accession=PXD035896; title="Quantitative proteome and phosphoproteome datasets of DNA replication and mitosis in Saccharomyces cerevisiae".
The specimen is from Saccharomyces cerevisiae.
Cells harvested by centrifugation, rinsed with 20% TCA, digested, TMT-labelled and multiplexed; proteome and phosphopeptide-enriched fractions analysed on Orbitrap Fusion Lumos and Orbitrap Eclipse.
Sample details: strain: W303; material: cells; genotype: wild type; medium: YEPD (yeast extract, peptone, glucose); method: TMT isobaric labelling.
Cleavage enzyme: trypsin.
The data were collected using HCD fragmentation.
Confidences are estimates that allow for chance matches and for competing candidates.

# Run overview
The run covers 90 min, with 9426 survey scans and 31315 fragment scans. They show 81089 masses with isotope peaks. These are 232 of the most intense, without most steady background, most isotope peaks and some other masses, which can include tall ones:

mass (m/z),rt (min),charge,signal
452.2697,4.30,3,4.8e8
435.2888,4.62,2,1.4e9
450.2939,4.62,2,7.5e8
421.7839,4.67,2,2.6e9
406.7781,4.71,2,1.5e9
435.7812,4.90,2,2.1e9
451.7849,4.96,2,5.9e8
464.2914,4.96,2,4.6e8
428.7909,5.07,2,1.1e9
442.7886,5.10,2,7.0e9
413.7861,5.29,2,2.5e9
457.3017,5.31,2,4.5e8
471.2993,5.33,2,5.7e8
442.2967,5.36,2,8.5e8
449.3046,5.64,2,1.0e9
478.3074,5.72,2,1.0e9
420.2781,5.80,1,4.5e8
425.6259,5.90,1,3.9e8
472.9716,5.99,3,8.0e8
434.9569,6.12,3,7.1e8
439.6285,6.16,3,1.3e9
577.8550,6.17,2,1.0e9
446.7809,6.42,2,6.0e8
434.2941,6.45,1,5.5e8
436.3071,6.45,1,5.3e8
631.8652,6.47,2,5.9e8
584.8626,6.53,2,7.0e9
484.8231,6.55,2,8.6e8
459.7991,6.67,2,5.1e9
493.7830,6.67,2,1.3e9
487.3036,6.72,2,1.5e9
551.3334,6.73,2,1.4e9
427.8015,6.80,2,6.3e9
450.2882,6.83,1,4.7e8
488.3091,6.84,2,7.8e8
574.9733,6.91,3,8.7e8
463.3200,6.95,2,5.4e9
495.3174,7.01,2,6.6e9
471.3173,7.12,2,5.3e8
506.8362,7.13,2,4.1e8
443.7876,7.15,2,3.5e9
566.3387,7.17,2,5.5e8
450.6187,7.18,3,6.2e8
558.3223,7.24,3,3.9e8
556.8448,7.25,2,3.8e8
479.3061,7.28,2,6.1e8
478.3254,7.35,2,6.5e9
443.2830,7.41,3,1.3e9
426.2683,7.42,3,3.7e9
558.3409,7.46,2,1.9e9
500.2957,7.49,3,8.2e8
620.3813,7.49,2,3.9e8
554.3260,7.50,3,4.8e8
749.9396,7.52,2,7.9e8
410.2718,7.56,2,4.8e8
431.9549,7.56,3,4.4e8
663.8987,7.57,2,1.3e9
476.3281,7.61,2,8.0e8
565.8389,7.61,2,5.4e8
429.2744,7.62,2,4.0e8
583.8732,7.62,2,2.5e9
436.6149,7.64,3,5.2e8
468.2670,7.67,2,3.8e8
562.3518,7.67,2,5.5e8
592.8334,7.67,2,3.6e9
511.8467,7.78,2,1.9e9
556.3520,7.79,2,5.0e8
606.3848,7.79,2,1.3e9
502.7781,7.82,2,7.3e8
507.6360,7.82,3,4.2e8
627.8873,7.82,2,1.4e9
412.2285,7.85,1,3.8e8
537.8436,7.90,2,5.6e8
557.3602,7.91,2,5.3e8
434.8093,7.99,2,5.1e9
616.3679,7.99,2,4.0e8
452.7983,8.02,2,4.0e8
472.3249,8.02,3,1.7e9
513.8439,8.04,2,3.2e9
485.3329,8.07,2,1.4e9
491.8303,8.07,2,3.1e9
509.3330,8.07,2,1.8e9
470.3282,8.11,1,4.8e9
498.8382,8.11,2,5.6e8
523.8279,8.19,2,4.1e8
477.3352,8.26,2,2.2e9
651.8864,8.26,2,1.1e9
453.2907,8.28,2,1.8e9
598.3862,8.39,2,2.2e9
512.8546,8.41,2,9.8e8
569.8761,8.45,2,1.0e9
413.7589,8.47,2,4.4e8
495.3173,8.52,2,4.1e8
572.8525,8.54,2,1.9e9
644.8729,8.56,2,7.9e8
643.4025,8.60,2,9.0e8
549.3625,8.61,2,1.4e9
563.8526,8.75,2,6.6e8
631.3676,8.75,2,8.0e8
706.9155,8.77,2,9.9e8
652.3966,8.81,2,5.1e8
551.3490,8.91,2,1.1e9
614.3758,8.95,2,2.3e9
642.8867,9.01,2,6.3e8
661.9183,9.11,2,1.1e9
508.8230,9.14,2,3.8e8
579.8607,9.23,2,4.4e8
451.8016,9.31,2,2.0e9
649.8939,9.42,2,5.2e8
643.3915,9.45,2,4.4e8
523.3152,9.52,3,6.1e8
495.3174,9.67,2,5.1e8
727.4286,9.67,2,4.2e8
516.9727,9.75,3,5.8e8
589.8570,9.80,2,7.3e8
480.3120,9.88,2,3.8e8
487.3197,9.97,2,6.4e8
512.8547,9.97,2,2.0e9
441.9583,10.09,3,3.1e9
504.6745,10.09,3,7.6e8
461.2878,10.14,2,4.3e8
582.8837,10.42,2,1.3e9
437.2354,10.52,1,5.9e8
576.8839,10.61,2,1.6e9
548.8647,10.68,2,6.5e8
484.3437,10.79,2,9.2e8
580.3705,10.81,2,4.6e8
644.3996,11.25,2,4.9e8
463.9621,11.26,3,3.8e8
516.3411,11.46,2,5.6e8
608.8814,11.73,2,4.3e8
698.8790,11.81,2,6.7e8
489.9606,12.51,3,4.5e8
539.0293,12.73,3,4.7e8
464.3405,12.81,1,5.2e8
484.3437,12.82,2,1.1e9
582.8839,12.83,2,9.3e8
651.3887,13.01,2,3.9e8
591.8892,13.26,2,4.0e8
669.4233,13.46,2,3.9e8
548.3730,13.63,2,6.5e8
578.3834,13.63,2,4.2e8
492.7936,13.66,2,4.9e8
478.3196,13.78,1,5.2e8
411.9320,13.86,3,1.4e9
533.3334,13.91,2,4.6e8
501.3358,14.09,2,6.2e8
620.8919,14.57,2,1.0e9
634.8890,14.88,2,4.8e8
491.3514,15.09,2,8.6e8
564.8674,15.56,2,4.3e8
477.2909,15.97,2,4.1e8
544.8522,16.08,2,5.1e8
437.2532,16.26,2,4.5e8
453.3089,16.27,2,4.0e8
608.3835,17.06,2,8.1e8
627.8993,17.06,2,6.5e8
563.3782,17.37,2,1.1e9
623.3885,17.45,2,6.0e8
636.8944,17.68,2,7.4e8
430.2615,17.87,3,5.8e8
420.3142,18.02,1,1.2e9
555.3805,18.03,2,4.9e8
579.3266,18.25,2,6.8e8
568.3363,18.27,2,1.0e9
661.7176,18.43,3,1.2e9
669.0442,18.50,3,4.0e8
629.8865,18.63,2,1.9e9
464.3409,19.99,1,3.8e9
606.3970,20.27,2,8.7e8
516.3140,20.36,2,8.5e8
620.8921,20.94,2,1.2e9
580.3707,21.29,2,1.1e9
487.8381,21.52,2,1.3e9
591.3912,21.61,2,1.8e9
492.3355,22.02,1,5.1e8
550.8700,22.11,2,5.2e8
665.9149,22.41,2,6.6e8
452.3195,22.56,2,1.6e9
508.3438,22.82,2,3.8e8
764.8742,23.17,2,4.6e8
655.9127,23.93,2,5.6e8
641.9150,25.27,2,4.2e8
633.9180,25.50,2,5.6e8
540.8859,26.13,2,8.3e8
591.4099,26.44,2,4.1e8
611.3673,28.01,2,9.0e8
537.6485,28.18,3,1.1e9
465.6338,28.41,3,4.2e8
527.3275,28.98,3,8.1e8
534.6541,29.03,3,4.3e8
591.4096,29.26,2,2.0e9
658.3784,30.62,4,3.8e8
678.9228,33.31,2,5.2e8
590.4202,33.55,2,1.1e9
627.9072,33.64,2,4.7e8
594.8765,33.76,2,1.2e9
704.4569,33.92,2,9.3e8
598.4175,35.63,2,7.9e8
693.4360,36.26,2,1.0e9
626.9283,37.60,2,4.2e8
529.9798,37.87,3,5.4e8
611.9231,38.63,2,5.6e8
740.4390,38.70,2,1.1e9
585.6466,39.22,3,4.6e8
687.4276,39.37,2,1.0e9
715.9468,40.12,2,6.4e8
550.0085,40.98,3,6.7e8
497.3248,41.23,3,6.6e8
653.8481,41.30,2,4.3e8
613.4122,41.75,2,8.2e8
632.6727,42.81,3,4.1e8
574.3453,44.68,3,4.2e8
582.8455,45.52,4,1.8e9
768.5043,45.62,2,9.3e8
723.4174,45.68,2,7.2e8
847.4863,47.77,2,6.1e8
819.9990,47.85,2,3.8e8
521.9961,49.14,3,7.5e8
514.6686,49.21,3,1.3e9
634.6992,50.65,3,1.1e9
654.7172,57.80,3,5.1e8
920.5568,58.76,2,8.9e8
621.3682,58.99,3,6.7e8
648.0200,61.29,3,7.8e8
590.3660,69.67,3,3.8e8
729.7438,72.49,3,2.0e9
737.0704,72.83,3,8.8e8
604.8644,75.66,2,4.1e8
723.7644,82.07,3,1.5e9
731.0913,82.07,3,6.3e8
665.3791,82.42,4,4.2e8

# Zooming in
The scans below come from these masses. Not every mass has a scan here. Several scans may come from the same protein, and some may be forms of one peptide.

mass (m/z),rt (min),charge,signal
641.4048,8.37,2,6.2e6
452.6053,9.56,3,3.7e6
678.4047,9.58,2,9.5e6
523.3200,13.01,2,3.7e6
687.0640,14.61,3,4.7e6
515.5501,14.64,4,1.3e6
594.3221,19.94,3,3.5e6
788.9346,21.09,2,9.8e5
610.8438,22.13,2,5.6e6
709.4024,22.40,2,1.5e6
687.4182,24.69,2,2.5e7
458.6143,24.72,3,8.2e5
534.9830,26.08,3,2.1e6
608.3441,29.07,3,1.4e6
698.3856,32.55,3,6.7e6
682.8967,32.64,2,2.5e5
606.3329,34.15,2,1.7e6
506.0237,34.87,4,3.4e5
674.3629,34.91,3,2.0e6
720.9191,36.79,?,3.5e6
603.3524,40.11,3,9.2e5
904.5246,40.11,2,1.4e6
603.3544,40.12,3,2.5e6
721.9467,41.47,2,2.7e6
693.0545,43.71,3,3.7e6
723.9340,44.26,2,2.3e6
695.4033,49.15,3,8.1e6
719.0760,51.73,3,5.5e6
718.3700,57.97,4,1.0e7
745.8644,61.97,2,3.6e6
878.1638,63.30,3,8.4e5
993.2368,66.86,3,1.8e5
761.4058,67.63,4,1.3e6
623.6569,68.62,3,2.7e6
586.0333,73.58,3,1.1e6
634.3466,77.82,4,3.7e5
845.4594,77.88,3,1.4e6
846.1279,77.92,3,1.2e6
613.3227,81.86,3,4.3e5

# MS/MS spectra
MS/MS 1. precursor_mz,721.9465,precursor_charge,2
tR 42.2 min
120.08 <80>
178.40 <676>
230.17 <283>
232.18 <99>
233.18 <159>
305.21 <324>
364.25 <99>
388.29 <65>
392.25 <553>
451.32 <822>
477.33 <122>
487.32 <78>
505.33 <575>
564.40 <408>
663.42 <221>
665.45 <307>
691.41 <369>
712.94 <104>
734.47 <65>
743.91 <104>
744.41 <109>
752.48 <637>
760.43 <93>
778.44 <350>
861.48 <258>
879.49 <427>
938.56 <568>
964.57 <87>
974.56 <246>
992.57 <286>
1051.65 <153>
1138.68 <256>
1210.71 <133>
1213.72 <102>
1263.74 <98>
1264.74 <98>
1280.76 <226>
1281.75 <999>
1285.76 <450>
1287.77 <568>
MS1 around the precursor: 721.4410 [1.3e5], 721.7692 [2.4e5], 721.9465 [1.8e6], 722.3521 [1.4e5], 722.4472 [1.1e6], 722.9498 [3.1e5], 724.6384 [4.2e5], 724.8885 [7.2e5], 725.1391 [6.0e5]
Putative peptide: [TMTpro]-SLWSTLK[TMTpro] - 99%
Protein: Uncharacterized protein YCL049C (YCL049C, P25577)
Fragment assignments:
- y1, 451.32
- y2, 564.40
- y3, 665.45
- y4, 752.48
- y5, 938.56
- y6, 1051.65
- b1, 392.25
- b2, 505.33
- b3, 691.41
- b4, 778.44
- b5, 879.49
- b6, 992.57
- y4-H2O, 734.47
- b2-H2O, 487.32
- b4-H2O, 760.43
- b5-H2O, 861.48
- b6-H2O, 974.56
- a1, 364.25
- a2, 477.33
- a3, 663.42
- a6, 964.57
- p-H2O^2, 712.94
- intact tag, 305.21

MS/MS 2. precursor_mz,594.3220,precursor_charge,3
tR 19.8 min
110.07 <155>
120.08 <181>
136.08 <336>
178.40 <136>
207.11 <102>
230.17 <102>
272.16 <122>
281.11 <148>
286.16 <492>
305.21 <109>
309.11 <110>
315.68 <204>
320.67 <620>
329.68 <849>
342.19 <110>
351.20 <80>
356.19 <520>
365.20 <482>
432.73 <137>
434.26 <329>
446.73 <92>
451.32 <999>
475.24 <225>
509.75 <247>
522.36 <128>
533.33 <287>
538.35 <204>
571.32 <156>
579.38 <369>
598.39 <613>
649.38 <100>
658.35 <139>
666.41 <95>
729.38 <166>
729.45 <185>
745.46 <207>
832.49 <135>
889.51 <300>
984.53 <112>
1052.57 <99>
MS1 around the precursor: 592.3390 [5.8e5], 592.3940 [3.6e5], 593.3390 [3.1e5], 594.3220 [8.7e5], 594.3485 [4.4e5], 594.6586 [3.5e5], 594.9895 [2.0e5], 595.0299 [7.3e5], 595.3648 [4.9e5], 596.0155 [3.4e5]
Putative peptide: [TMTpro]-EHSAYGSFFK[TMTpro] - 99%
Protein: ATP-dependent RNA helicase DBP3 (DBP3, P20447)
Fragment assignments:
- y1, 451.32
- y2, 598.39
- y3, 745.46
- y4, 832.49
- y5, 889.51
- y6, 1052.57
- b1, 434.26
- b2, 571.32
- b2^2, 286.16
- b3, 658.35
- b3^2, 329.68
- b4, 729.38
- b4^2, 365.20
- b5^2, 446.73
- b6^2, 475.24
- b3-H2O^2, 320.67
- b4-H2O^2, 356.19
- b7-H2O^2, 509.75
- immonium H, 110.07
- immonium F, 120.08
- immonium Y, 136.08
- intact tag, 305.21

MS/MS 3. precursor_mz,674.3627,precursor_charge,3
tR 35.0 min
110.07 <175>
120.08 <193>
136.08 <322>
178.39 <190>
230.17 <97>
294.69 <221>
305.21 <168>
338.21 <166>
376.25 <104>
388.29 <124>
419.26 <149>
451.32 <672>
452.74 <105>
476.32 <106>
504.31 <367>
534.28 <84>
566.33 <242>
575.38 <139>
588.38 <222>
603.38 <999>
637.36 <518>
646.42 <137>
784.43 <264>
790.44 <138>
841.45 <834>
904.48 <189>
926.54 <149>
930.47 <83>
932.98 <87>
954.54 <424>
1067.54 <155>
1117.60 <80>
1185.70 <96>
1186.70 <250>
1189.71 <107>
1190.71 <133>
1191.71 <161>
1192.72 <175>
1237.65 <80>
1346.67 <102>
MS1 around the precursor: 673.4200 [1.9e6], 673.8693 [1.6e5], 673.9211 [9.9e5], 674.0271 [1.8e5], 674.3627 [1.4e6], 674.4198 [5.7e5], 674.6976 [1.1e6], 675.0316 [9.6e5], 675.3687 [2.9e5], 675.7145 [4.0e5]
Putative peptide: [TMTpro]-NFAFGLYNDSHK[TMTpro] - 99%
Protein: BolA-like protein 1 (BOL1, Q3E793)
Fragment assignments:
- y1, 451.32
- y2, 588.38
- y2^2, 294.69
- y3^2, 338.21
- y4, 790.44
- y5, 904.48
- y5^2, 452.74
- y6, 1067.54
- y6^2, 534.28
- y8, 1237.65
- b1, 419.26
- b2, 566.33
- b3, 637.36
- b4, 784.43
- b5, 841.45
- b6, 954.54
- b7, 1117.60
- b9, 1346.67
- a6, 926.54
- immonium H, 110.07
- immonium F, 120.08
- immonium Y, 136.08
- intact tag, 305.21

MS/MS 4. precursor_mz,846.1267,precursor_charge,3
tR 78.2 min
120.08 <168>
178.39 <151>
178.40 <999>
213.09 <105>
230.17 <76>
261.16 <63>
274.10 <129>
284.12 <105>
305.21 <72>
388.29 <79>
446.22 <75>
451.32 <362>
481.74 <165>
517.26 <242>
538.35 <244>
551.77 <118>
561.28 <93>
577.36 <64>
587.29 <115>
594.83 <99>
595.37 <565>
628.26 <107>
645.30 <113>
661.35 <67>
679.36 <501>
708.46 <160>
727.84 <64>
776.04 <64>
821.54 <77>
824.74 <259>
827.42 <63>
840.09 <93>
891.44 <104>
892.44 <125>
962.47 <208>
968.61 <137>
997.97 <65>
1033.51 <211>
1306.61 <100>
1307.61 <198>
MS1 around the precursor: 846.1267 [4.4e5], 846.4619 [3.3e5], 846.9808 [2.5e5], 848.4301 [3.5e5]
Putative peptide: [TMTpro]-EGSTPDAASADFIFLIGSK[TMTpro] at M+2 - 99%
Protein: Importin beta SMX1 (SXM1, Q04175)
Fragment assignments:
- y1, 451.32
- y2, 538.35
- y3, 595.37
- y4, 708.46
- y5, 821.54
- y6, 968.61
- b4, 679.36
- b6, 891.44
- b7, 962.47
- b8, 1033.51
- b11, 1306.61
- y3-H2O, 577.36
- b4-H2O, 661.35
- internal PD, 213.09
- internal FI, 261.16
- internal SAD, 274.10
- internal PDA, 284.12
- immonium F, 120.08
- intact tag, 305.21
- b6 M+1, 892.44
- b11 M+1, 1307.61

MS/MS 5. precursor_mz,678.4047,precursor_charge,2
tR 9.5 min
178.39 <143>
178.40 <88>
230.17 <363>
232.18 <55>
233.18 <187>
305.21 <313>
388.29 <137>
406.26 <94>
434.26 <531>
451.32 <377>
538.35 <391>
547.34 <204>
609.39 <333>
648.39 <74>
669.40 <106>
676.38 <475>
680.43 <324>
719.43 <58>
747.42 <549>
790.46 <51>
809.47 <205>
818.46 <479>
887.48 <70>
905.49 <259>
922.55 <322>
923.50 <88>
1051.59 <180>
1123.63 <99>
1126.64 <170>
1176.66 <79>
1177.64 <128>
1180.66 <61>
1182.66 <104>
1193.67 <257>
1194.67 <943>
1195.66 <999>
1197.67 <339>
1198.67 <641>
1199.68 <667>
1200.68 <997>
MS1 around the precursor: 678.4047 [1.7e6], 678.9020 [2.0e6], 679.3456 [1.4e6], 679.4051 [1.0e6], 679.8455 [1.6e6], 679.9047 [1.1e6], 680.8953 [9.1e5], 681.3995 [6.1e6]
Putative peptide: [TMTpro]-ELEAASK[TMTpro] - 99%
Protein: Mitochondrial import receptor subunit TOM20 (TOM20, P35180)
Fragment assignments:
- y1, 451.32
- y2, 538.35
- y3, 609.39
- y4, 680.43
- y5, 809.47
- y6, 922.55
- b1, 434.26
- b2, 547.34
- b3, 676.38
- b4, 747.42
- b5, 818.46
- b6, 905.49
- b6-H2O, 887.48
- a1, 406.26
- a3, 648.39
- a4, 719.43
- a5, 790.46
- p-H2O^2, 669.40
- intact tag, 305.21

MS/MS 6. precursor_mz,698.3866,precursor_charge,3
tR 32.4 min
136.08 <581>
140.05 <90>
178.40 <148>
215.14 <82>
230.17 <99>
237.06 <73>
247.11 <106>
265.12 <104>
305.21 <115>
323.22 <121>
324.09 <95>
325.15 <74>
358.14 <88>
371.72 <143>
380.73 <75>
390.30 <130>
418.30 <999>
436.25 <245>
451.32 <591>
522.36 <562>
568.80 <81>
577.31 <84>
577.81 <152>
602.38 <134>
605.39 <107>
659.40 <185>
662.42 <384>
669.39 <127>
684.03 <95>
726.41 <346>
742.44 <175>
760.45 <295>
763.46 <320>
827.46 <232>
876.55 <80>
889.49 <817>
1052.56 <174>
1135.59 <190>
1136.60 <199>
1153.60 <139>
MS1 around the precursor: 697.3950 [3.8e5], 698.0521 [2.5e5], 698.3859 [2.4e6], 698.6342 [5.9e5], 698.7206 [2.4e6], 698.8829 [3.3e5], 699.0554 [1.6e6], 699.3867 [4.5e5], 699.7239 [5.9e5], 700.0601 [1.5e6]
Putative peptide: [TMTpro]-LPSGTEYTLTGM[Oxidation]AK[TMTpro] - 99%
Protein: Arginine biosynthesis bifunctional protein ArgJ, mitochondrial (ARG7, Q04728)
Fragment assignments:
- y1, 451.32
- y2, 522.36
- y3, 669.39
- y4, 726.41
- y5, 827.46
- b1, 418.30
- b3, 602.38
- b4, 659.40
- b5, 760.45
- b6, 889.49
- b7, 1052.56
- b8, 1153.60
- y3-CH4SO, 605.39
- y4-CH4SO, 662.42
- y5-CH4SO, 763.46
- y6-CH4SO, 876.55
- b5-H2O, 742.44
- b8-H2O, 1135.59
- a1, 390.30
- internal TL, 215.14
- internal YT-H2O, 247.11
- internal YT, 265.12
- immonium Y, 136.08
- intact tag, 305.21
- b8-H2O M+1, 1136.60

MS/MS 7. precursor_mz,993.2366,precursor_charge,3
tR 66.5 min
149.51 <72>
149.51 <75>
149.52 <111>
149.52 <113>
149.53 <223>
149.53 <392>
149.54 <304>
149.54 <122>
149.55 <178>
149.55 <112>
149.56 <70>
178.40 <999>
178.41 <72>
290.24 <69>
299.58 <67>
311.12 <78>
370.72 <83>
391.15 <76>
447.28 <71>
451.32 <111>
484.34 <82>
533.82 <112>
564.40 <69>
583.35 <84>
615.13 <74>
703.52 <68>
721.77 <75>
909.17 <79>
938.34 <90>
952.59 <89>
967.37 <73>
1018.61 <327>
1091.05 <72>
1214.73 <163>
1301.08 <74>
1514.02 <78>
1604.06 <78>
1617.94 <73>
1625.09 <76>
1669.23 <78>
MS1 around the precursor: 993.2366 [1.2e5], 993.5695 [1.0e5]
Putative peptide: [TMTpro]-HLAGGLVNVLN[Deamidated]GANQPVPEDLIK[TMTpro] - 75%; [TMTpro]-HLAGGLVNVLNGAN[Deamidated]QPVPEDLIK[TMTpro] - 10%
Protein: ATP-dependent RNA helicase DBP3 (DBP3, P20447)
Fragment assignments (first sequence):
- y1, 451.32
- y2, 564.40
- y6, 1018.61
- y8, 1214.73
- b5^2, 370.72
- b7, 952.59
- b8^2, 533.82
- b9^2, 583.35

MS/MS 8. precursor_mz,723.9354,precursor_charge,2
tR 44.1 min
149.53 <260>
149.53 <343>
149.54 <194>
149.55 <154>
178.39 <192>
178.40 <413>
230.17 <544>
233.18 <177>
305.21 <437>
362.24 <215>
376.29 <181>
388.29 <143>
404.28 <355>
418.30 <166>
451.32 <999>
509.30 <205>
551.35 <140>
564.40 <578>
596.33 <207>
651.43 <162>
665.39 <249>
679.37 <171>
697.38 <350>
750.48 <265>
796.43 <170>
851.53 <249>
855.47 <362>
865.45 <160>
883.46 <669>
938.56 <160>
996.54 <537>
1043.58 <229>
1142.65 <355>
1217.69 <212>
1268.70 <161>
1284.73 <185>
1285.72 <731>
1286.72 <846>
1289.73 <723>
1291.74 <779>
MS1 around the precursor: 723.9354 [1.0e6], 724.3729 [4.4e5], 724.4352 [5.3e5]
Putative peptide: [TMTpro]-VFNMSLK[TMTpro] - 99%
Protein: rRNA biogenesis protein RRP5 (RRP5, Q05022)
Fragment assignments:
- y1, 451.32
- y2, 564.40
- y3, 651.43
- y6, 1043.58
- b1, 404.28
- b2, 551.35
- b3, 665.39
- b4, 796.43
- b5, 883.46
- b6, 996.54
- b5-H2O, 865.45
- a1, 376.29
- a5, 855.47
- intact tag, 305.21

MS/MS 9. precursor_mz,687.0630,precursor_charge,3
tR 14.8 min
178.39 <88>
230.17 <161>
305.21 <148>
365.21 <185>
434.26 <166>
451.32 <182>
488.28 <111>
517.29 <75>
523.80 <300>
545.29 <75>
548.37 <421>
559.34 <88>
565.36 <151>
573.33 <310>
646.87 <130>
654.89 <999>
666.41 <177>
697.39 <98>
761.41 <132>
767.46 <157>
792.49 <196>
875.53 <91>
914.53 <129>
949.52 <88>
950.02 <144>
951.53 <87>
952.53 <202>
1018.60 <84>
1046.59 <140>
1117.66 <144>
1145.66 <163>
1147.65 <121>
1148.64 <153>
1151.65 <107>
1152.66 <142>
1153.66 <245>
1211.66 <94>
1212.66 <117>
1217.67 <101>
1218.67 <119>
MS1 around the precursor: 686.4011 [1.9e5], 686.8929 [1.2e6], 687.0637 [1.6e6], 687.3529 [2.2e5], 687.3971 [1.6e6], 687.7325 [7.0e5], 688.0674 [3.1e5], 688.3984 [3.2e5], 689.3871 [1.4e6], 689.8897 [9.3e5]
Putative peptide: [TMTpro]-SRPSTAAAVFTTNK[TMTpro] - 99%
Protein: Arginine biosynthesis bifunctional protein ArgJ, mitochondrial (ARG7, Q04728)
Fragment assignments:
- y1, 451.32
- y2, 565.36
- y3, 666.41
- y4, 767.46
- y5, 914.53
- b7^2, 488.28
- b8, 1046.59
- b8^2, 523.80
- b9, 1145.66
- b9^2, 573.33
- b10^2, 646.87
- b11^2, 697.39
- a8, 1018.60
- a9, 1117.66
- intact tag, 305.21

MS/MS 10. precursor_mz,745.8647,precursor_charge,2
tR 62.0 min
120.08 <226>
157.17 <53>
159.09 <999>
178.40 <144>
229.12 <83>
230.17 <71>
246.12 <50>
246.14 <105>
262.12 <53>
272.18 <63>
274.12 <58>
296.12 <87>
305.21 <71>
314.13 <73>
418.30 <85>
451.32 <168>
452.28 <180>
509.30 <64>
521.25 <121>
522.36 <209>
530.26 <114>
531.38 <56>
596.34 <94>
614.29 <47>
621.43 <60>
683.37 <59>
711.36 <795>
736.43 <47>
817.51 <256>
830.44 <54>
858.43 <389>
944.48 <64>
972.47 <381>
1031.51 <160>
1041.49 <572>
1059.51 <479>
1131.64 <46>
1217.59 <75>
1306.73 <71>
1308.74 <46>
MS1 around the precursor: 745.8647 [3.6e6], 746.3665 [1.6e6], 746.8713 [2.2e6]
Putative peptide: [TMTpro]-FGSDFNSWLN - 99%
Protein: Arginine biosynthesis bifunctional protein ArgJ, mitochondrial (ARG7, Q04728)
Fragment assignments:
- y2, 246.14
- b1, 452.28
- b2, 509.30
- b3, 596.34
- b4, 711.36
- b5, 858.43
- b6, 972.47
- b7, 1059.51
- y2-NH3, 229.12
- b7-H2O, 1041.49
- a4, 683.37
- a5, 830.44
- a6, 944.48
- a7, 1031.51
- internal SW-CO, 246.12
- internal FN, 262.12
- internal SW, 274.12
- immonium F, 120.08
- immonium W, 159.09
- intact tag, 305.21

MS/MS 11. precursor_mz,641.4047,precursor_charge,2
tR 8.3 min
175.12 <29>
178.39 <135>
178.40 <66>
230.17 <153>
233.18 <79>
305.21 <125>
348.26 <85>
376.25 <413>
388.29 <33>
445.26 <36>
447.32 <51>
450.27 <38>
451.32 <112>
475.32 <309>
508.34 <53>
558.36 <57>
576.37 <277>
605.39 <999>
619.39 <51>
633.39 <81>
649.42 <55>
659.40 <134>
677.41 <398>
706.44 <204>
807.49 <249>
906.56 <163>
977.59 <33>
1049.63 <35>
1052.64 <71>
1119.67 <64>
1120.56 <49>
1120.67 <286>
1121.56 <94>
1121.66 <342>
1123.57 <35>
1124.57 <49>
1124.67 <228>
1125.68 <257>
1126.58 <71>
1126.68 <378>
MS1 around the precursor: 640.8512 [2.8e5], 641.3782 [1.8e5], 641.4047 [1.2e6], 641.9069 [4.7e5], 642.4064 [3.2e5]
Putative peptide: [TMTpro]-AVTTPGK[TMTpro] - 70%
Fragment assignments:
- y1, 451.32
- y2, 508.34
- y3, 605.39
- y4, 706.44
- y5, 807.49
- y6, 906.56
- b1, 376.25
- b2, 475.32
- b3, 576.37
- b4, 677.41
- b3-H2O, 558.36
- b4-H2O, 659.40
- a1, 348.26
- a2, 447.32
- a4, 649.42
- intact tag, 305.21

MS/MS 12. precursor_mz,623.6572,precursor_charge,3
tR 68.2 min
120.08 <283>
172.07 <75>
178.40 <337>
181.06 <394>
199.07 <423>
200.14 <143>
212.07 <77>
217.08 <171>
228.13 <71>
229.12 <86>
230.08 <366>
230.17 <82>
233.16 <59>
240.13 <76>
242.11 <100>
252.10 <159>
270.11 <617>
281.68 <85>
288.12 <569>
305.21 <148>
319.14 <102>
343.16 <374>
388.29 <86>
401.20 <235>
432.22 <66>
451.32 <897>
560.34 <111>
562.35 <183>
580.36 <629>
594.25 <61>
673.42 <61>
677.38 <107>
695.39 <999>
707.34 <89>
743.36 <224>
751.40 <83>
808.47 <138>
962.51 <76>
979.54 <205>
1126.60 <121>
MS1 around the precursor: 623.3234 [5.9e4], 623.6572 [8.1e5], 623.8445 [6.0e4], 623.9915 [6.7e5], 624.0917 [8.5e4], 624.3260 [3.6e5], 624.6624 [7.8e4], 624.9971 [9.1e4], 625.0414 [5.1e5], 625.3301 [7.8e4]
Putative peptide: [Acetyl]-SSAIDNLFGNIDEK[TMTpro] - 99%
Protein: Nucleolar protein 12 (NOP12, Q08208)
Fragment assignments:
- y1, 451.32
- y2, 580.36
- y3, 695.39
- y4, 808.47
- y6, 979.54
- y7, 1126.60
- b2, 217.08
- b3, 288.12
- b4, 401.20
- b7, 743.36
- y2-H2O, 562.35
- y2-H2O^2, 281.68
- y3-H2O, 677.38
- y6-NH3, 962.51
- b2-H2O, 199.07
- b3-H2O, 270.11
- internal GN, 172.07
- internal NL-CO, 200.14
- internal NL, 228.13
- internal ID, 229.12
- internal DN, 230.08
- internal FGN, 319.14
- internal IDN, 343.16
- internal NLFG, 432.22
- immonium F, 120.08
- intact tag, 305.21

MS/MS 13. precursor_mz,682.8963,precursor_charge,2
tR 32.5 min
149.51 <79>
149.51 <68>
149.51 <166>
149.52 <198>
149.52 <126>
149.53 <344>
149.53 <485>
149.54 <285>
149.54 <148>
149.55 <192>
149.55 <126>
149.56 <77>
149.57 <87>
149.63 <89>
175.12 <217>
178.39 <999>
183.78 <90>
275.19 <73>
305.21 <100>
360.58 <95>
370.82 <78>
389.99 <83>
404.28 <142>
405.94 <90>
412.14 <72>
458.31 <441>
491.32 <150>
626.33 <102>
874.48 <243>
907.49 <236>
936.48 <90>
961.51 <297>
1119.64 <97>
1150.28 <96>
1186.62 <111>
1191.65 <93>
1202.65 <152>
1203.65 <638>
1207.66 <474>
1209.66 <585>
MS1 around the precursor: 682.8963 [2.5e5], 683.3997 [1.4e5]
Putative peptide: [TMTpro]-VSPGFDIVAR - 99%
Protein: Outer spore wall assembly protein SHE10 (SHE10, P53075)
Fragment assignments:
- y1, 175.12
- y4, 458.31
- y8, 874.48
- y9, 961.51
- b1, 404.28
- b2, 491.32
- b6, 907.49
- b8, 1119.64
- intact tag, 305.21

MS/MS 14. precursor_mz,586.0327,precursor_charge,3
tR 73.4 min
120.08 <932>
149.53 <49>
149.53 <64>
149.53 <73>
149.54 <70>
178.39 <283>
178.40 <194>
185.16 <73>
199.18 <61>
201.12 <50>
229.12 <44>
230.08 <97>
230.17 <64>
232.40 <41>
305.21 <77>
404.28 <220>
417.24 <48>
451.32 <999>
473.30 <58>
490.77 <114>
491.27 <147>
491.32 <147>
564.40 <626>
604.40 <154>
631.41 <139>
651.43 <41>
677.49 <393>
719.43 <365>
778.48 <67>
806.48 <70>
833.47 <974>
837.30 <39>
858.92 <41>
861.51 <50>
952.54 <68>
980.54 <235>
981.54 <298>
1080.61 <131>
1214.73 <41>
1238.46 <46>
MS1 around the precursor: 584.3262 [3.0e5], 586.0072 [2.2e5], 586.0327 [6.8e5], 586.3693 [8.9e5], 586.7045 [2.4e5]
Putative peptide: [TMTpro]-VSLDNFVLLK[TMTpro] - 99%
Protein: Protein kinase C-like 1 (PKC1, P24583)
Fragment assignments:
- y1, 451.32
- y2, 564.40
- y3, 677.49
- b1, 404.28
- b2, 491.32
- b3, 604.40
- b4, 719.43
- b5, 833.47
- b6, 980.54
- b2-H2O, 473.30
- a6, 952.54
- internal SL, 201.12
- internal LD, 229.12
- internal DN, 230.08
- immonium F, 120.08
- intact tag, 305.21

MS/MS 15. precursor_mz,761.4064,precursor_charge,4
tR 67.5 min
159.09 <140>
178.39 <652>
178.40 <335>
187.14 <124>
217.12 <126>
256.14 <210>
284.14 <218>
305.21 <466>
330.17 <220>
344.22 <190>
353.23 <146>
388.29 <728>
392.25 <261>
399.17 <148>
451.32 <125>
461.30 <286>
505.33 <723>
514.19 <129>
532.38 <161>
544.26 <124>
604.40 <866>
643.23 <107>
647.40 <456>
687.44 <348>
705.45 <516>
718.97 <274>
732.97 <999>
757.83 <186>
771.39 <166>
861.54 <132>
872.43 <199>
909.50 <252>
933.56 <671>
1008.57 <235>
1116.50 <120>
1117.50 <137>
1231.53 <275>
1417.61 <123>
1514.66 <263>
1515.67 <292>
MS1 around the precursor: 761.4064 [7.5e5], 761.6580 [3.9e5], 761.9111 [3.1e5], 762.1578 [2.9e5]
Putative peptide: not identified

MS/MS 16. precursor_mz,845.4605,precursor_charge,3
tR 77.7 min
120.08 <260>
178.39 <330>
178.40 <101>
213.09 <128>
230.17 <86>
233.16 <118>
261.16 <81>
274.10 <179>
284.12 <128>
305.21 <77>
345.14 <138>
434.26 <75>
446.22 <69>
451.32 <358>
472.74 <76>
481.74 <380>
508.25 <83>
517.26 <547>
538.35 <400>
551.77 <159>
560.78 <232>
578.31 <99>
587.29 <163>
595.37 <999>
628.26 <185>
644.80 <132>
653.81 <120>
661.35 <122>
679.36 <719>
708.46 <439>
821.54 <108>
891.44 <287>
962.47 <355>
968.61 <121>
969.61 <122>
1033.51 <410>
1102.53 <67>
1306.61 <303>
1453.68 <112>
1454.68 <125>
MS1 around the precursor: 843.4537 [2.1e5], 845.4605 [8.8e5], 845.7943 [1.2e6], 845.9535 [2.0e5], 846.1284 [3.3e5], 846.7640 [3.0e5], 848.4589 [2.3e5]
Putative peptide: [TMTpro]-EGSTPDAASADFIFLIGSK[TMTpro] - 99%
Protein: Importin beta SMX1 (SXM1, Q04175)
Fragment assignments:
- y1, 451.32
- y2, 538.35
- y3, 595.37
- y4, 708.46
- y5, 821.54
- y6, 968.61
- b1, 434.26
- b3, 578.31
- b4, 679.36
- b6, 891.44
- b7, 962.47
- b8, 1033.51
- b11, 1306.61
- b12, 1453.68
- b4-H2O, 661.35
- b9-H2O, 1102.53
- internal PD, 213.09
- internal FI-CO, 233.16
- internal FI, 261.16
- internal SAD, 274.10
- internal PDA, 284.12
- internal DAAS, 345.14
- immonium F, 120.08
- intact tag, 305.21
- y6 M+1, 969.61
- b12 M+1, 1454.68

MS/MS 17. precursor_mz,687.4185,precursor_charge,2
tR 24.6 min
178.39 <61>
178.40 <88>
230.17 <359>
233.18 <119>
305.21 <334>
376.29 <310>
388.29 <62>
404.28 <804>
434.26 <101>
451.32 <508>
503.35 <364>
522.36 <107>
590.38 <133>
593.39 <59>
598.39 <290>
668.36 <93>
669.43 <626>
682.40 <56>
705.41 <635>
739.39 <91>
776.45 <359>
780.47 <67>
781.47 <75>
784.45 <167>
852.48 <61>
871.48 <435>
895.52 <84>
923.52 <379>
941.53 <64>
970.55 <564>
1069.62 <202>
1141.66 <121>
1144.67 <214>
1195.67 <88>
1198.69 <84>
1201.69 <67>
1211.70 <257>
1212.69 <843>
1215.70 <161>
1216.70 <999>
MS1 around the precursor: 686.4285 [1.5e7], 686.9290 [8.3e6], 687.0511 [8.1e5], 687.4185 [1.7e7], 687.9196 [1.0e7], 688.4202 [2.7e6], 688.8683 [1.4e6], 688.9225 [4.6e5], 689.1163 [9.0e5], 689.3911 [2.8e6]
Putative peptide: [TMTpro]-VVSDAFK[TMTpro] - 99%
Protein: Protease A inhibitor 3 (PAI3, P01094)
Fragment assignments:
- y1, 451.32
- y2, 598.39
- y3, 669.43
- y4, 784.45
- y5, 871.48
- y6, 970.55
- b1, 404.28
- b2, 503.35
- b3, 590.38
- b4, 705.41
- b5, 776.45
- b6, 923.52
- a1, 376.29
- a6, 895.52
- intact tag, 305.21

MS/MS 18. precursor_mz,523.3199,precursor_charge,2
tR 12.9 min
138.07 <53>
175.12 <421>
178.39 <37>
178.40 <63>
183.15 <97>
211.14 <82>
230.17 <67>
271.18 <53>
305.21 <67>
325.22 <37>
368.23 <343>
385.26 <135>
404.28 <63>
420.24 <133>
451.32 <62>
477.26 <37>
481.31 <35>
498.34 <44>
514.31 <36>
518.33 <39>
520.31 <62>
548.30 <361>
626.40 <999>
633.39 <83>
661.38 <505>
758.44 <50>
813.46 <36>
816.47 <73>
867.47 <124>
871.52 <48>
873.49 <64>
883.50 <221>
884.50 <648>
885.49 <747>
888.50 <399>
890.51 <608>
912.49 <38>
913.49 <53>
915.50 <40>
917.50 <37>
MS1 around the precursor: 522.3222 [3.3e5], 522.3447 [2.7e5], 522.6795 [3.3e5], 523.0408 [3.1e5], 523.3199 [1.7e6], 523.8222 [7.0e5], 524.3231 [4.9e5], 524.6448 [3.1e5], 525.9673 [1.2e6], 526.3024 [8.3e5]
Putative peptide: [TMTpro]-DGALPLR - 99%
Protein: Protein NRD1 (NRD1, P53617)
Fragment assignments:
- y1, 175.12
- y3, 385.26
- y4, 498.34
- y6, 626.40
- b1, 420.24
- b2, 477.26
- b3, 548.30
- b4, 661.38
- b5, 758.44
- b6, 871.52
- y2-NH3, 271.18
- y3-NH3, 368.23
- y4-NH3, 481.31
- a3, 520.31
- a4, 633.39
- p-H2O^2, 514.31
- internal LP-CO, 183.15
- internal LP, 211.14
- intact tag, 305.21

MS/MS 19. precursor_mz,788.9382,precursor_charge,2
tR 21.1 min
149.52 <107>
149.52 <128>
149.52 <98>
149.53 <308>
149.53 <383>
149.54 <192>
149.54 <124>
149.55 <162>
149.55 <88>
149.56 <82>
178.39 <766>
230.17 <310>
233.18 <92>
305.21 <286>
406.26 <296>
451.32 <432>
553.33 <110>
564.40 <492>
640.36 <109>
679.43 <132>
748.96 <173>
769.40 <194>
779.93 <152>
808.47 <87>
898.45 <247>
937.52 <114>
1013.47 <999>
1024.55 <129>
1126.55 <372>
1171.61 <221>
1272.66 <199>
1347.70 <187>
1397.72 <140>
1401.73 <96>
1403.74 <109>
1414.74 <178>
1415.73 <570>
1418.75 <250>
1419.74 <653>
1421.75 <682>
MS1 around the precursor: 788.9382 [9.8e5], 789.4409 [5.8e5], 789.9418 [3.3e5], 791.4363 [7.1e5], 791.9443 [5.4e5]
Putative peptide: [TMTpro]-TFSEEDLK[TMTpro] - 99%
Protein: rRNA biogenesis protein RRP5 (RRP5, Q05022)
Fragment assignments:
- y1, 451.32
- y2, 564.40
- y3, 679.43
- y4, 808.47
- y5, 937.52
- y6, 1024.55
- y7, 1171.61
- b1, 406.26
- b2, 553.33
- b3, 640.36
- b4, 769.40
- b5, 898.45
- b6, 1013.47
- b7, 1126.55
- p-H2O^2, 779.93
- intact tag, 305.21

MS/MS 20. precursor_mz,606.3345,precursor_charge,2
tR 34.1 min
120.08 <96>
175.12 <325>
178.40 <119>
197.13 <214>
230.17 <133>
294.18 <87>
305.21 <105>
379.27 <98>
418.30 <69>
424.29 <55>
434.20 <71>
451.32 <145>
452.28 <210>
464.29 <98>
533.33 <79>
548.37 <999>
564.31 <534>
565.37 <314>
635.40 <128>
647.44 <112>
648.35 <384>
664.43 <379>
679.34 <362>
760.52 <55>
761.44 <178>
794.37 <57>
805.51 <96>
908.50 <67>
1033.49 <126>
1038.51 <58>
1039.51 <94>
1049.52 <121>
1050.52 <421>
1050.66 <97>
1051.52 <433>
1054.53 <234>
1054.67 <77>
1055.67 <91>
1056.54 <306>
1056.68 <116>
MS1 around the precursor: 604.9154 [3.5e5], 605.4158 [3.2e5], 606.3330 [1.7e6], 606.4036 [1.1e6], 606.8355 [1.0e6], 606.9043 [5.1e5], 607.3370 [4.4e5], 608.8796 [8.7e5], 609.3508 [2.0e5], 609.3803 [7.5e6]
Putative peptide: [TMTpro]-VEDLFER - 80%
Protein: rRNA biogenesis protein RRP5 (RRP5, Q05022), if the peptide is right
Fragment assignments:
- y1, 175.12
- y4, 564.31
- y5, 679.34
- b2, 533.33
- b3, 648.35
- b4, 761.44
- b5, 908.50
- y3-NH3, 434.20
- immonium F, 120.08
- intact tag, 305.21

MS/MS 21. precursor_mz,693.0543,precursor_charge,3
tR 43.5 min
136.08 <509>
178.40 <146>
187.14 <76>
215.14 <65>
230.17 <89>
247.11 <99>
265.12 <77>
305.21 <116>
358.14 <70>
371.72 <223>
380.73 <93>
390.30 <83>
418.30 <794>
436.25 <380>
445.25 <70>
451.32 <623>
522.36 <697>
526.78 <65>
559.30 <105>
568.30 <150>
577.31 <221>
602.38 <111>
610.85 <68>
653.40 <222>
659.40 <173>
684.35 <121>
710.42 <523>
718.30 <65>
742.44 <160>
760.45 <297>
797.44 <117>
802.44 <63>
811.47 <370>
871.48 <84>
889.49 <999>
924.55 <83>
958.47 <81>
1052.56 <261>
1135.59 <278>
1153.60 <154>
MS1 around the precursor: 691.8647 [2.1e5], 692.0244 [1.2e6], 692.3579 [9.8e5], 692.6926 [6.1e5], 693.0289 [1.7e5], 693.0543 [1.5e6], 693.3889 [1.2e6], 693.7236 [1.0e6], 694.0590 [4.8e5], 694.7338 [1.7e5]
Compared with scan 6, this peptide measures about 16.00 Da lighter. Shared peaks include that scan's b3, b4, b5, b6, b7, b8, y1 and y2. Moved by the same mass: that scan's y3 to 653.40, y4 to 710.42, y5 to 811.47.
Putative peptide: [TMTpro]-LPSGTEYTLTGMAK[TMTpro] - 99%
Protein: Arginine biosynthesis bifunctional protein ArgJ, mitochondrial (ARG7, Q04728)
Fragment assignments:
- y1, 451.32
- y2, 522.36
- y3, 653.40
- y4, 710.42
- y5, 811.47
- y6, 924.55
- b1, 418.30
- b3, 602.38
- b4, 659.40
- b5, 760.45
- b6, 889.49
- b7, 1052.56
- b8, 1153.60
- b5-H2O, 742.44
- b6-H2O, 871.48
- b8-H2O, 1135.59
- a1, 390.30
- internal TL-CO, 187.14
- internal TL, 215.14
- internal YT-H2O, 247.11
- internal YT, 265.12
- immonium Y, 136.08
- intact tag, 305.21

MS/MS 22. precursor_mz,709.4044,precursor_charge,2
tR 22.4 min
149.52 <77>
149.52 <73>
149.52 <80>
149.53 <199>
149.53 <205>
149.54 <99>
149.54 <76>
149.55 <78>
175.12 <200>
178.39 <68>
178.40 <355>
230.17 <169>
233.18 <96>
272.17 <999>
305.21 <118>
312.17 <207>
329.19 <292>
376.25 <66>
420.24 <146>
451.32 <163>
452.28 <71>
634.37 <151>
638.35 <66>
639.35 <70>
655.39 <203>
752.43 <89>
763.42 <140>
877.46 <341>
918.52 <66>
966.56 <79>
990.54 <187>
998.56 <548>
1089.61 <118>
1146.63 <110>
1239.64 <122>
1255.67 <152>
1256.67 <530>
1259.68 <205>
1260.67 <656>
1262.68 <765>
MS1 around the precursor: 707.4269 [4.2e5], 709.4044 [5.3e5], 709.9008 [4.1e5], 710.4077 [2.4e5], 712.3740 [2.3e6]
Putative peptide: [TMTpro]-DTIENIVPGR - 98%
Protein: rRNA biogenesis protein RRP5 (RRP5, Q05022)
Fragment assignments:
- y1, 175.12
- y3, 329.19
- y6, 655.39
- y9, 998.56
- b1, 420.24
- b3, 634.37
- b4, 763.42
- b5, 877.46
- b6, 990.54
- b7, 1089.61
- y3-NH3, 312.17
- intact tag, 305.21

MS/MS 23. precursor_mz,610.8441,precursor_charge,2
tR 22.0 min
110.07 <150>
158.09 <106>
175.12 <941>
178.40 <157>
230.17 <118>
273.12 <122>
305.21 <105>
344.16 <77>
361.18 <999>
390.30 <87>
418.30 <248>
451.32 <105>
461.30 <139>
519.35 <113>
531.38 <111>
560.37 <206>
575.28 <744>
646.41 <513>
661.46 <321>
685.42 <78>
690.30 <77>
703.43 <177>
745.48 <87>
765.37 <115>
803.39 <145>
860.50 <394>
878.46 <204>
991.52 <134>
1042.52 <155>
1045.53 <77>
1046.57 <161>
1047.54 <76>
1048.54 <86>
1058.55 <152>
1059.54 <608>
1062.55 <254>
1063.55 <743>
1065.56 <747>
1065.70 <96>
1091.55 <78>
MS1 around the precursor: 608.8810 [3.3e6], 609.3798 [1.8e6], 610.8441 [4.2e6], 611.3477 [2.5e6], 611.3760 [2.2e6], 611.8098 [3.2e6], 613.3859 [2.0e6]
Putative peptide: [TMTpro]-LLDVDADR - 99%
Protein: rRNA biogenesis protein RRP5 (RRP5, Q05022)
Fragment assignments:
- y1, 175.12
- y3, 361.18
- y5, 575.28
- y6, 690.30
- y7, 803.39
- b1, 418.30
- b2, 531.38
- b3, 646.41
- b4, 745.48
- b5, 860.50
- b7, 1046.57
- y1-NH3, 158.09
- y2-NH3, 273.12
- y3-NH3, 344.16
- a1, 390.30
- intact tag, 305.21

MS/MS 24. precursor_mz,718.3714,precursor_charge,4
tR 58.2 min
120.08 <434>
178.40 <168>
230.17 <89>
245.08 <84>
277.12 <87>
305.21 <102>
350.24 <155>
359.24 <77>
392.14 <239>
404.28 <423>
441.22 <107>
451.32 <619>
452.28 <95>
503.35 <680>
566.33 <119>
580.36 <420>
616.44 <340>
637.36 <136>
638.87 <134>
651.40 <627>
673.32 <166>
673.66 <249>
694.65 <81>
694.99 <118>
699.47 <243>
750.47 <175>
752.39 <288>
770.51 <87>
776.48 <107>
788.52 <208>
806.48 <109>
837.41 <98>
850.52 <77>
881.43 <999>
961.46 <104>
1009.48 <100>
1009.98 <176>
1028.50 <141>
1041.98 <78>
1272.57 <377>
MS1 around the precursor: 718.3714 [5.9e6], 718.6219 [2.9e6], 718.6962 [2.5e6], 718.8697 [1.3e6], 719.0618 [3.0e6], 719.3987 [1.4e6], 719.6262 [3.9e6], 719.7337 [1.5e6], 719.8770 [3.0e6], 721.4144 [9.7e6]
Putative peptide: [TMTpro]-NFSSNISMPSMDRFITESAK[TMTpro] - 15%; [TMTpro]-MGQMEEVVGYFTN[Deamidated]IASNELK[TMTpro] at M+1 - 15%; [TMTpro]-MGQMEEVVGYFTNIASN[Deamidated]ELK[TMTpro] at M+1 - 10%
Fragment assignments (first sequence):
- y1, 451.32
- b2, 566.33
- b5-NH3, 837.41
- immonium F, 120.08
- intact tag, 305.21

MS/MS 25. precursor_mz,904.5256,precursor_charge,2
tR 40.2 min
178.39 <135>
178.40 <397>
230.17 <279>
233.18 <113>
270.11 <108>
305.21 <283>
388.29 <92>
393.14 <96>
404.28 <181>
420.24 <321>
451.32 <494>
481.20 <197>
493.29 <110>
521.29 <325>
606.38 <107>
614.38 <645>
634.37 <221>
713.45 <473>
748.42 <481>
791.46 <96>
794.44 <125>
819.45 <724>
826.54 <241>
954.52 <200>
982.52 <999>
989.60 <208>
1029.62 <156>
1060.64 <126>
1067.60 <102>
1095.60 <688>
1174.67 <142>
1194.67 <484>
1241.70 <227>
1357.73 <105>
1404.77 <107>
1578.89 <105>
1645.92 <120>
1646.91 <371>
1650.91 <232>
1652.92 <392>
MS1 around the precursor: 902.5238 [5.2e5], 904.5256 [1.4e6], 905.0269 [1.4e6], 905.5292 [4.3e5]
Putative peptide: [TMTpro]-DTINAYIVYK[TMTpro] - 99%
Protein: Nucleolar protein 12 (NOP12, Q08208)
Fragment assignments:
- y1, 451.32
- y2, 614.38
- y3, 713.45
- y4, 826.54
- y5, 989.60
- y6, 1060.64
- y7, 1174.67
- b1, 420.24
- b2, 521.29
- b3, 634.37
- b4, 748.42
- b5, 819.45
- b6, 982.52
- b7, 1095.60
- b8, 1194.67
- b9, 1357.73
- a2, 493.29
- a3, 606.38
- a5, 791.46
- a6, 954.52
- a7, 1067.60
- intact tag, 305.21

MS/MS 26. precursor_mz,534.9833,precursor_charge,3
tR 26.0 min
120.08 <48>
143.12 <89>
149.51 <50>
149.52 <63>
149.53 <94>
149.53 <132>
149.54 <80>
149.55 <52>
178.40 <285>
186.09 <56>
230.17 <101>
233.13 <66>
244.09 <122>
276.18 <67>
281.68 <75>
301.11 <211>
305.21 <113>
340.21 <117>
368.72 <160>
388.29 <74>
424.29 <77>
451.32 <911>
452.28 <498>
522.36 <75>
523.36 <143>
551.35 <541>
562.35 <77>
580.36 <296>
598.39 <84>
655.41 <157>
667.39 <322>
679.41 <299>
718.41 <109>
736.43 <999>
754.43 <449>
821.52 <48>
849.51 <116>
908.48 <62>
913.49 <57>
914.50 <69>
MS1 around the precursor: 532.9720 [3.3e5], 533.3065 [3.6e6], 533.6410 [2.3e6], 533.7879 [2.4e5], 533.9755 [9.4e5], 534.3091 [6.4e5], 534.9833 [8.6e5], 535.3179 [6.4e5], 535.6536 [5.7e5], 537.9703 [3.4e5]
Putative peptide: [TMTpro]-FVQGLSSEK[TMTpro] - 99%
Protein: Nucleoporin NUP42 (NUP42, P49686)
Fragment assignments:
- y1, 451.32
- y2, 580.36
- y3, 667.39
- y4, 754.43
- b1, 452.28
- b2, 551.35
- b3, 679.41
- b4, 736.43
- b5, 849.51
- y2-H2O, 562.35
- y2-H2O^2, 281.68
- a1, 424.29
- a2, 523.36
- a5, 821.52
- internal QG, 186.09
- immonium F, 120.08
- intact tag, 305.21

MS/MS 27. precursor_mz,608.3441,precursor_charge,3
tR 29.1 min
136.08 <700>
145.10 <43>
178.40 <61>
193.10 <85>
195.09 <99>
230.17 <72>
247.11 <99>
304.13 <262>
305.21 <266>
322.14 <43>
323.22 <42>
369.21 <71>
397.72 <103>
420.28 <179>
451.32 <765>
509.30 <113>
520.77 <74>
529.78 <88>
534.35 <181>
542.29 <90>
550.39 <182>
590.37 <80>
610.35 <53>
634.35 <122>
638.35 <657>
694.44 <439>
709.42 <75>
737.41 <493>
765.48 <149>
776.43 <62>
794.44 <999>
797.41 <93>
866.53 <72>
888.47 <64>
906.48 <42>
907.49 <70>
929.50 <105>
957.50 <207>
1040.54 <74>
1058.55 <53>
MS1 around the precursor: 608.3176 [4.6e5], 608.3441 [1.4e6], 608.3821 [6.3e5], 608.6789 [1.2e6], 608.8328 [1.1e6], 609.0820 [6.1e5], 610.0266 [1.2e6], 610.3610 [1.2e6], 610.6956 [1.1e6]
Putative peptide: [TMTpro]-GFEVGYTASGVK[TMTpro] - 99%
Protein: Arginine biosynthesis bifunctional protein ArgJ, mitochondrial (ARG7, Q04728)
Fragment assignments:
- y1, 451.32
- y2, 550.39
- y4, 694.44
- y5, 765.48
- y6, 866.53
- b2, 509.30
- b3, 638.35
- b4, 737.41
- b5, 794.44
- b6, 957.50
- b7, 1058.55
- b5-H2O, 776.43
- b7-H2O, 1040.54
- a3, 610.35
- a4, 709.42
- a6, 929.50
- internal GYT-H2O, 304.13
- internal GYT, 322.14
- immonium Y, 136.08
- intact tag, 305.21

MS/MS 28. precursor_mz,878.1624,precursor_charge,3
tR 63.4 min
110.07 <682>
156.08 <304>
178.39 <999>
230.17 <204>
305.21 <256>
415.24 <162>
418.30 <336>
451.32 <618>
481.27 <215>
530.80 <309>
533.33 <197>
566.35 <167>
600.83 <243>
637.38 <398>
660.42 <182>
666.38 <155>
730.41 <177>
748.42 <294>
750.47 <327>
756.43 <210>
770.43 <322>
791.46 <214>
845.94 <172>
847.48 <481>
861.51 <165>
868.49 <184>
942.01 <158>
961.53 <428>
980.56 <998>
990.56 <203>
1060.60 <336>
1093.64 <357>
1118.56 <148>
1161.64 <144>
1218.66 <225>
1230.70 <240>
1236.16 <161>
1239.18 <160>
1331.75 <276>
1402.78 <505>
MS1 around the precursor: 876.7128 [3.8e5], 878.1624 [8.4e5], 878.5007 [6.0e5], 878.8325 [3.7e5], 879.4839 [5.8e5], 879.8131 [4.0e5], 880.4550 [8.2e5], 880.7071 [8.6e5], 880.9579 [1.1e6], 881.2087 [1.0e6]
Putative peptide: [TMTpro]-LDNTVNVTGLAHITEIADK[TMTpro] - 99%
Protein: rRNA biogenesis protein RRP5 (RRP5, Q05022)
Fragment assignments:
- y1, 451.32
- y2, 566.35
- y3, 637.38
- y4, 750.47
- y6, 980.56
- y7, 1093.64
- y8, 1230.70
- b1, 418.30
- b2, 533.33
- b4, 748.42
- b5, 847.48
- b6, 961.53
- b7, 1060.60
- b8, 1161.64
- b9, 1218.66
- b10, 1331.75
- b11, 1402.78
- b12^2, 770.43
- b15^2, 942.01
- b4-H2O, 730.41
- b14-H2O^2, 868.49
- immonium H, 110.07
- intact tag, 305.21

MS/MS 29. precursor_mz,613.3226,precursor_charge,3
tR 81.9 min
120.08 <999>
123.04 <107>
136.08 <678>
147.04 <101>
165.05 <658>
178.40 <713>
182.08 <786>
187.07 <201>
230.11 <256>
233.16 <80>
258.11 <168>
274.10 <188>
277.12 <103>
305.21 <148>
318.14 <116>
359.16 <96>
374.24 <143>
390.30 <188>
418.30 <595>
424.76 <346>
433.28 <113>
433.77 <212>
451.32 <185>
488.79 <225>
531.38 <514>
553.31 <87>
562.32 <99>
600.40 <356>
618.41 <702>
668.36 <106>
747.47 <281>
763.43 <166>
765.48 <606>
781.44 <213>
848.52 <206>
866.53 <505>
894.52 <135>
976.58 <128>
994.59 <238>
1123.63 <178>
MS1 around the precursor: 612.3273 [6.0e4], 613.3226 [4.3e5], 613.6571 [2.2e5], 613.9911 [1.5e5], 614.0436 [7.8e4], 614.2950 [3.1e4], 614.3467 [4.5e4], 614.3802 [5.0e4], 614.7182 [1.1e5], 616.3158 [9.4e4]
Putative peptide: [TMTpro]-ILSFTQESGEFLY - 99%
Protein: Outer spore wall assembly protein SHE10 (SHE10, P53075)
Fragment assignments:
- y1, 182.08
- b1, 418.30
- b2, 531.38
- b3, 618.41
- b4, 765.48
- b5, 866.53
- b6, 994.59
- b7, 1123.63
- b3-H2O, 600.40
- b4-H2O, 747.47
- b5-H2O, 848.52
- b6-H2O, 976.58
- a1, 390.30
- internal GE, 187.07
- internal TQ, 230.11
- internal QE, 258.11
- internal ESG, 274.10
- internal EF, 277.12
- internal TQE, 359.16
- immonium F, 120.08
- immonium Y, 136.08
- intact tag, 305.21

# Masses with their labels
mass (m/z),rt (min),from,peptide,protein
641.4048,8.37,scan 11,[TMTpro]-AVTTPGK[TMTpro] (uncertain),-
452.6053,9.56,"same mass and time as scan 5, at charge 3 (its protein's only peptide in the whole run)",[TMTpro]-ELEAASK[TMTpro],TOM20 (rests on one peptide)
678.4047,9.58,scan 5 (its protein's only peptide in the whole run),[TMTpro]-ELEAASK[TMTpro],TOM20 (rests on one peptide)
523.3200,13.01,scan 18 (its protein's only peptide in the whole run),[TMTpro]-DGALPLR,NRD1 (rests on one peptide)
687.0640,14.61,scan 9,[TMTpro]-SRPSTAAAVFTTNK[TMTpro],ARG7
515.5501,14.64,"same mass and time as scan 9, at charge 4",[TMTpro]-SRPSTAAAVFTTNK[TMTpro],ARG7
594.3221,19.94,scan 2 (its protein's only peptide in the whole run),[TMTpro]-EHSAYGSFFK[TMTpro],DBP3 (rests on one peptide)
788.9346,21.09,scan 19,[TMTpro]-TFSEEDLK[TMTpro],RRP5
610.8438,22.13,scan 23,[TMTpro]-LLDVDADR,RRP5
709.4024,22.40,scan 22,[TMTpro]-DTIENIVPGR,RRP5
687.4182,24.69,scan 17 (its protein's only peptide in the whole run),[TMTpro]-VVSDAFK[TMTpro],PAI3 (rests on one peptide)
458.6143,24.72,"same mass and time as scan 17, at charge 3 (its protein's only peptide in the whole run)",[TMTpro]-VVSDAFK[TMTpro],PAI3 (rests on one peptide)
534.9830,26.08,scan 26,[TMTpro]-FVQGLSSEK[TMTpro],NUP42
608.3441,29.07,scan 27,[TMTpro]-GFEVGYTASGVK[TMTpro],ARG7
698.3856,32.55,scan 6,[TMTpro]-LPSGTEYTLTGM[Oxidation]AK[TMTpro],ARG7
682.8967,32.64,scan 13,[TMTpro]-VSPGFDIVAR,SHE10
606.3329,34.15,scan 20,[TMTpro]-VEDLFER (uncertain),"RRP5, if the peptide is right"
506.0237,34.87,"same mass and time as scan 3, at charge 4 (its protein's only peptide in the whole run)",[TMTpro]-NFAFGLYNDSHK[TMTpro],BOL1 (rests on one peptide)
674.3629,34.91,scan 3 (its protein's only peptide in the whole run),[TMTpro]-NFAFGLYNDSHK[TMTpro],BOL1 (rests on one peptide)
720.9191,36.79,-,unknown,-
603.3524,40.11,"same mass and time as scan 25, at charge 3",[TMTpro]-DTINAYIVYK[TMTpro],NOP12
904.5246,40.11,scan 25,[TMTpro]-DTINAYIVYK[TMTpro],NOP12
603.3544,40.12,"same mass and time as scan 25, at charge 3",[TMTpro]-DTINAYIVYK[TMTpro],NOP12
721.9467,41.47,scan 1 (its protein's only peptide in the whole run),[TMTpro]-SLWSTLK[TMTpro],YCL049C (rests on one peptide)
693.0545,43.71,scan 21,[TMTpro]-LPSGTEYTLTGMAK[TMTpro],ARG7
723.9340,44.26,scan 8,[TMTpro]-VFNMSLK[TMTpro],RRP5
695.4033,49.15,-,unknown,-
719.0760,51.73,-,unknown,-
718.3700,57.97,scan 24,[TMTpro]-NFSSNISMPSMDRFITESAK[TMTpro] (only a guess),-
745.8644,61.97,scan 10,[TMTpro]-FGSDFNSWLN,ARG7
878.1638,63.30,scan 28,[TMTpro]-LDNTVNVTGLAHITEIADK[TMTpro],RRP5
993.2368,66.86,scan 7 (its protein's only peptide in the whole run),[TMTpro]-HLAGGLVNVLN[Deamidated]GANQPVPEDLIK[TMTpro] (uncertain),DBP3 (rests on one peptide)
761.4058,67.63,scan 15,unknown,-
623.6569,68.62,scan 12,[Acetyl]-SSAIDNLFGNIDEK[TMTpro],NOP12
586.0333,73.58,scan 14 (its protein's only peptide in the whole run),[TMTpro]-VSLDNFVLLK[TMTpro],PKC1 (rests on one peptide)
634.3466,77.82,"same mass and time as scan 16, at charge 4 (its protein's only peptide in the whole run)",[TMTpro]-EGSTPDAASADFIFLIGSK[TMTpro],SXM1 (rests on one peptide)
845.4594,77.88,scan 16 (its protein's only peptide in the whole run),[TMTpro]-EGSTPDAASADFIFLIGSK[TMTpro],SXM1 (rests on one peptide)
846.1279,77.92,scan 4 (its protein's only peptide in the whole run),[TMTpro]-EGSTPDAASADFIFLIGSK[TMTpro] at M+2,SXM1 (rests on one peptide)
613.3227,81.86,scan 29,[TMTpro]-ILSFTQESGEFLY,SHE10

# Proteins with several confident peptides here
- Scans 2 and 7: 2 peptides of ATP-dependent RNA helicase DBP3 (DBP3, P20447). These scans cover residues 469-491 and 500-509 of its 523 residues.
- Scans 6, 9, 10, 21 and 27: 4 peptides of Arginine biosynthesis bifunctional protein ArgJ, mitochondrial (ARG7, Q04728). These scans cover residues 31-42, 58-71, 161-170 and 191-204 of its 441 residues.
- Scans 8, 19, 22, 23 and 28: 5 peptides of rRNA biogenesis protein RRP5 (RRP5, Q05022). These scans cover residues 372-379, 661-668, 687-696, 763-769 and 1284-1302 of its 1729 residues. Scan 20 may belong here too.
- Scans 12 and 25: 2 peptides of Nucleolar protein 12 (NOP12, Q08208). These scans cover residues 2-15 and 233-242 of its 459 residues.
- Scans 13 and 29: 2 peptides of Outer spore wall assembly protein SHE10 (SHE10, P53075). These scans cover residues 61-70 and 500-512 of its 577 residues.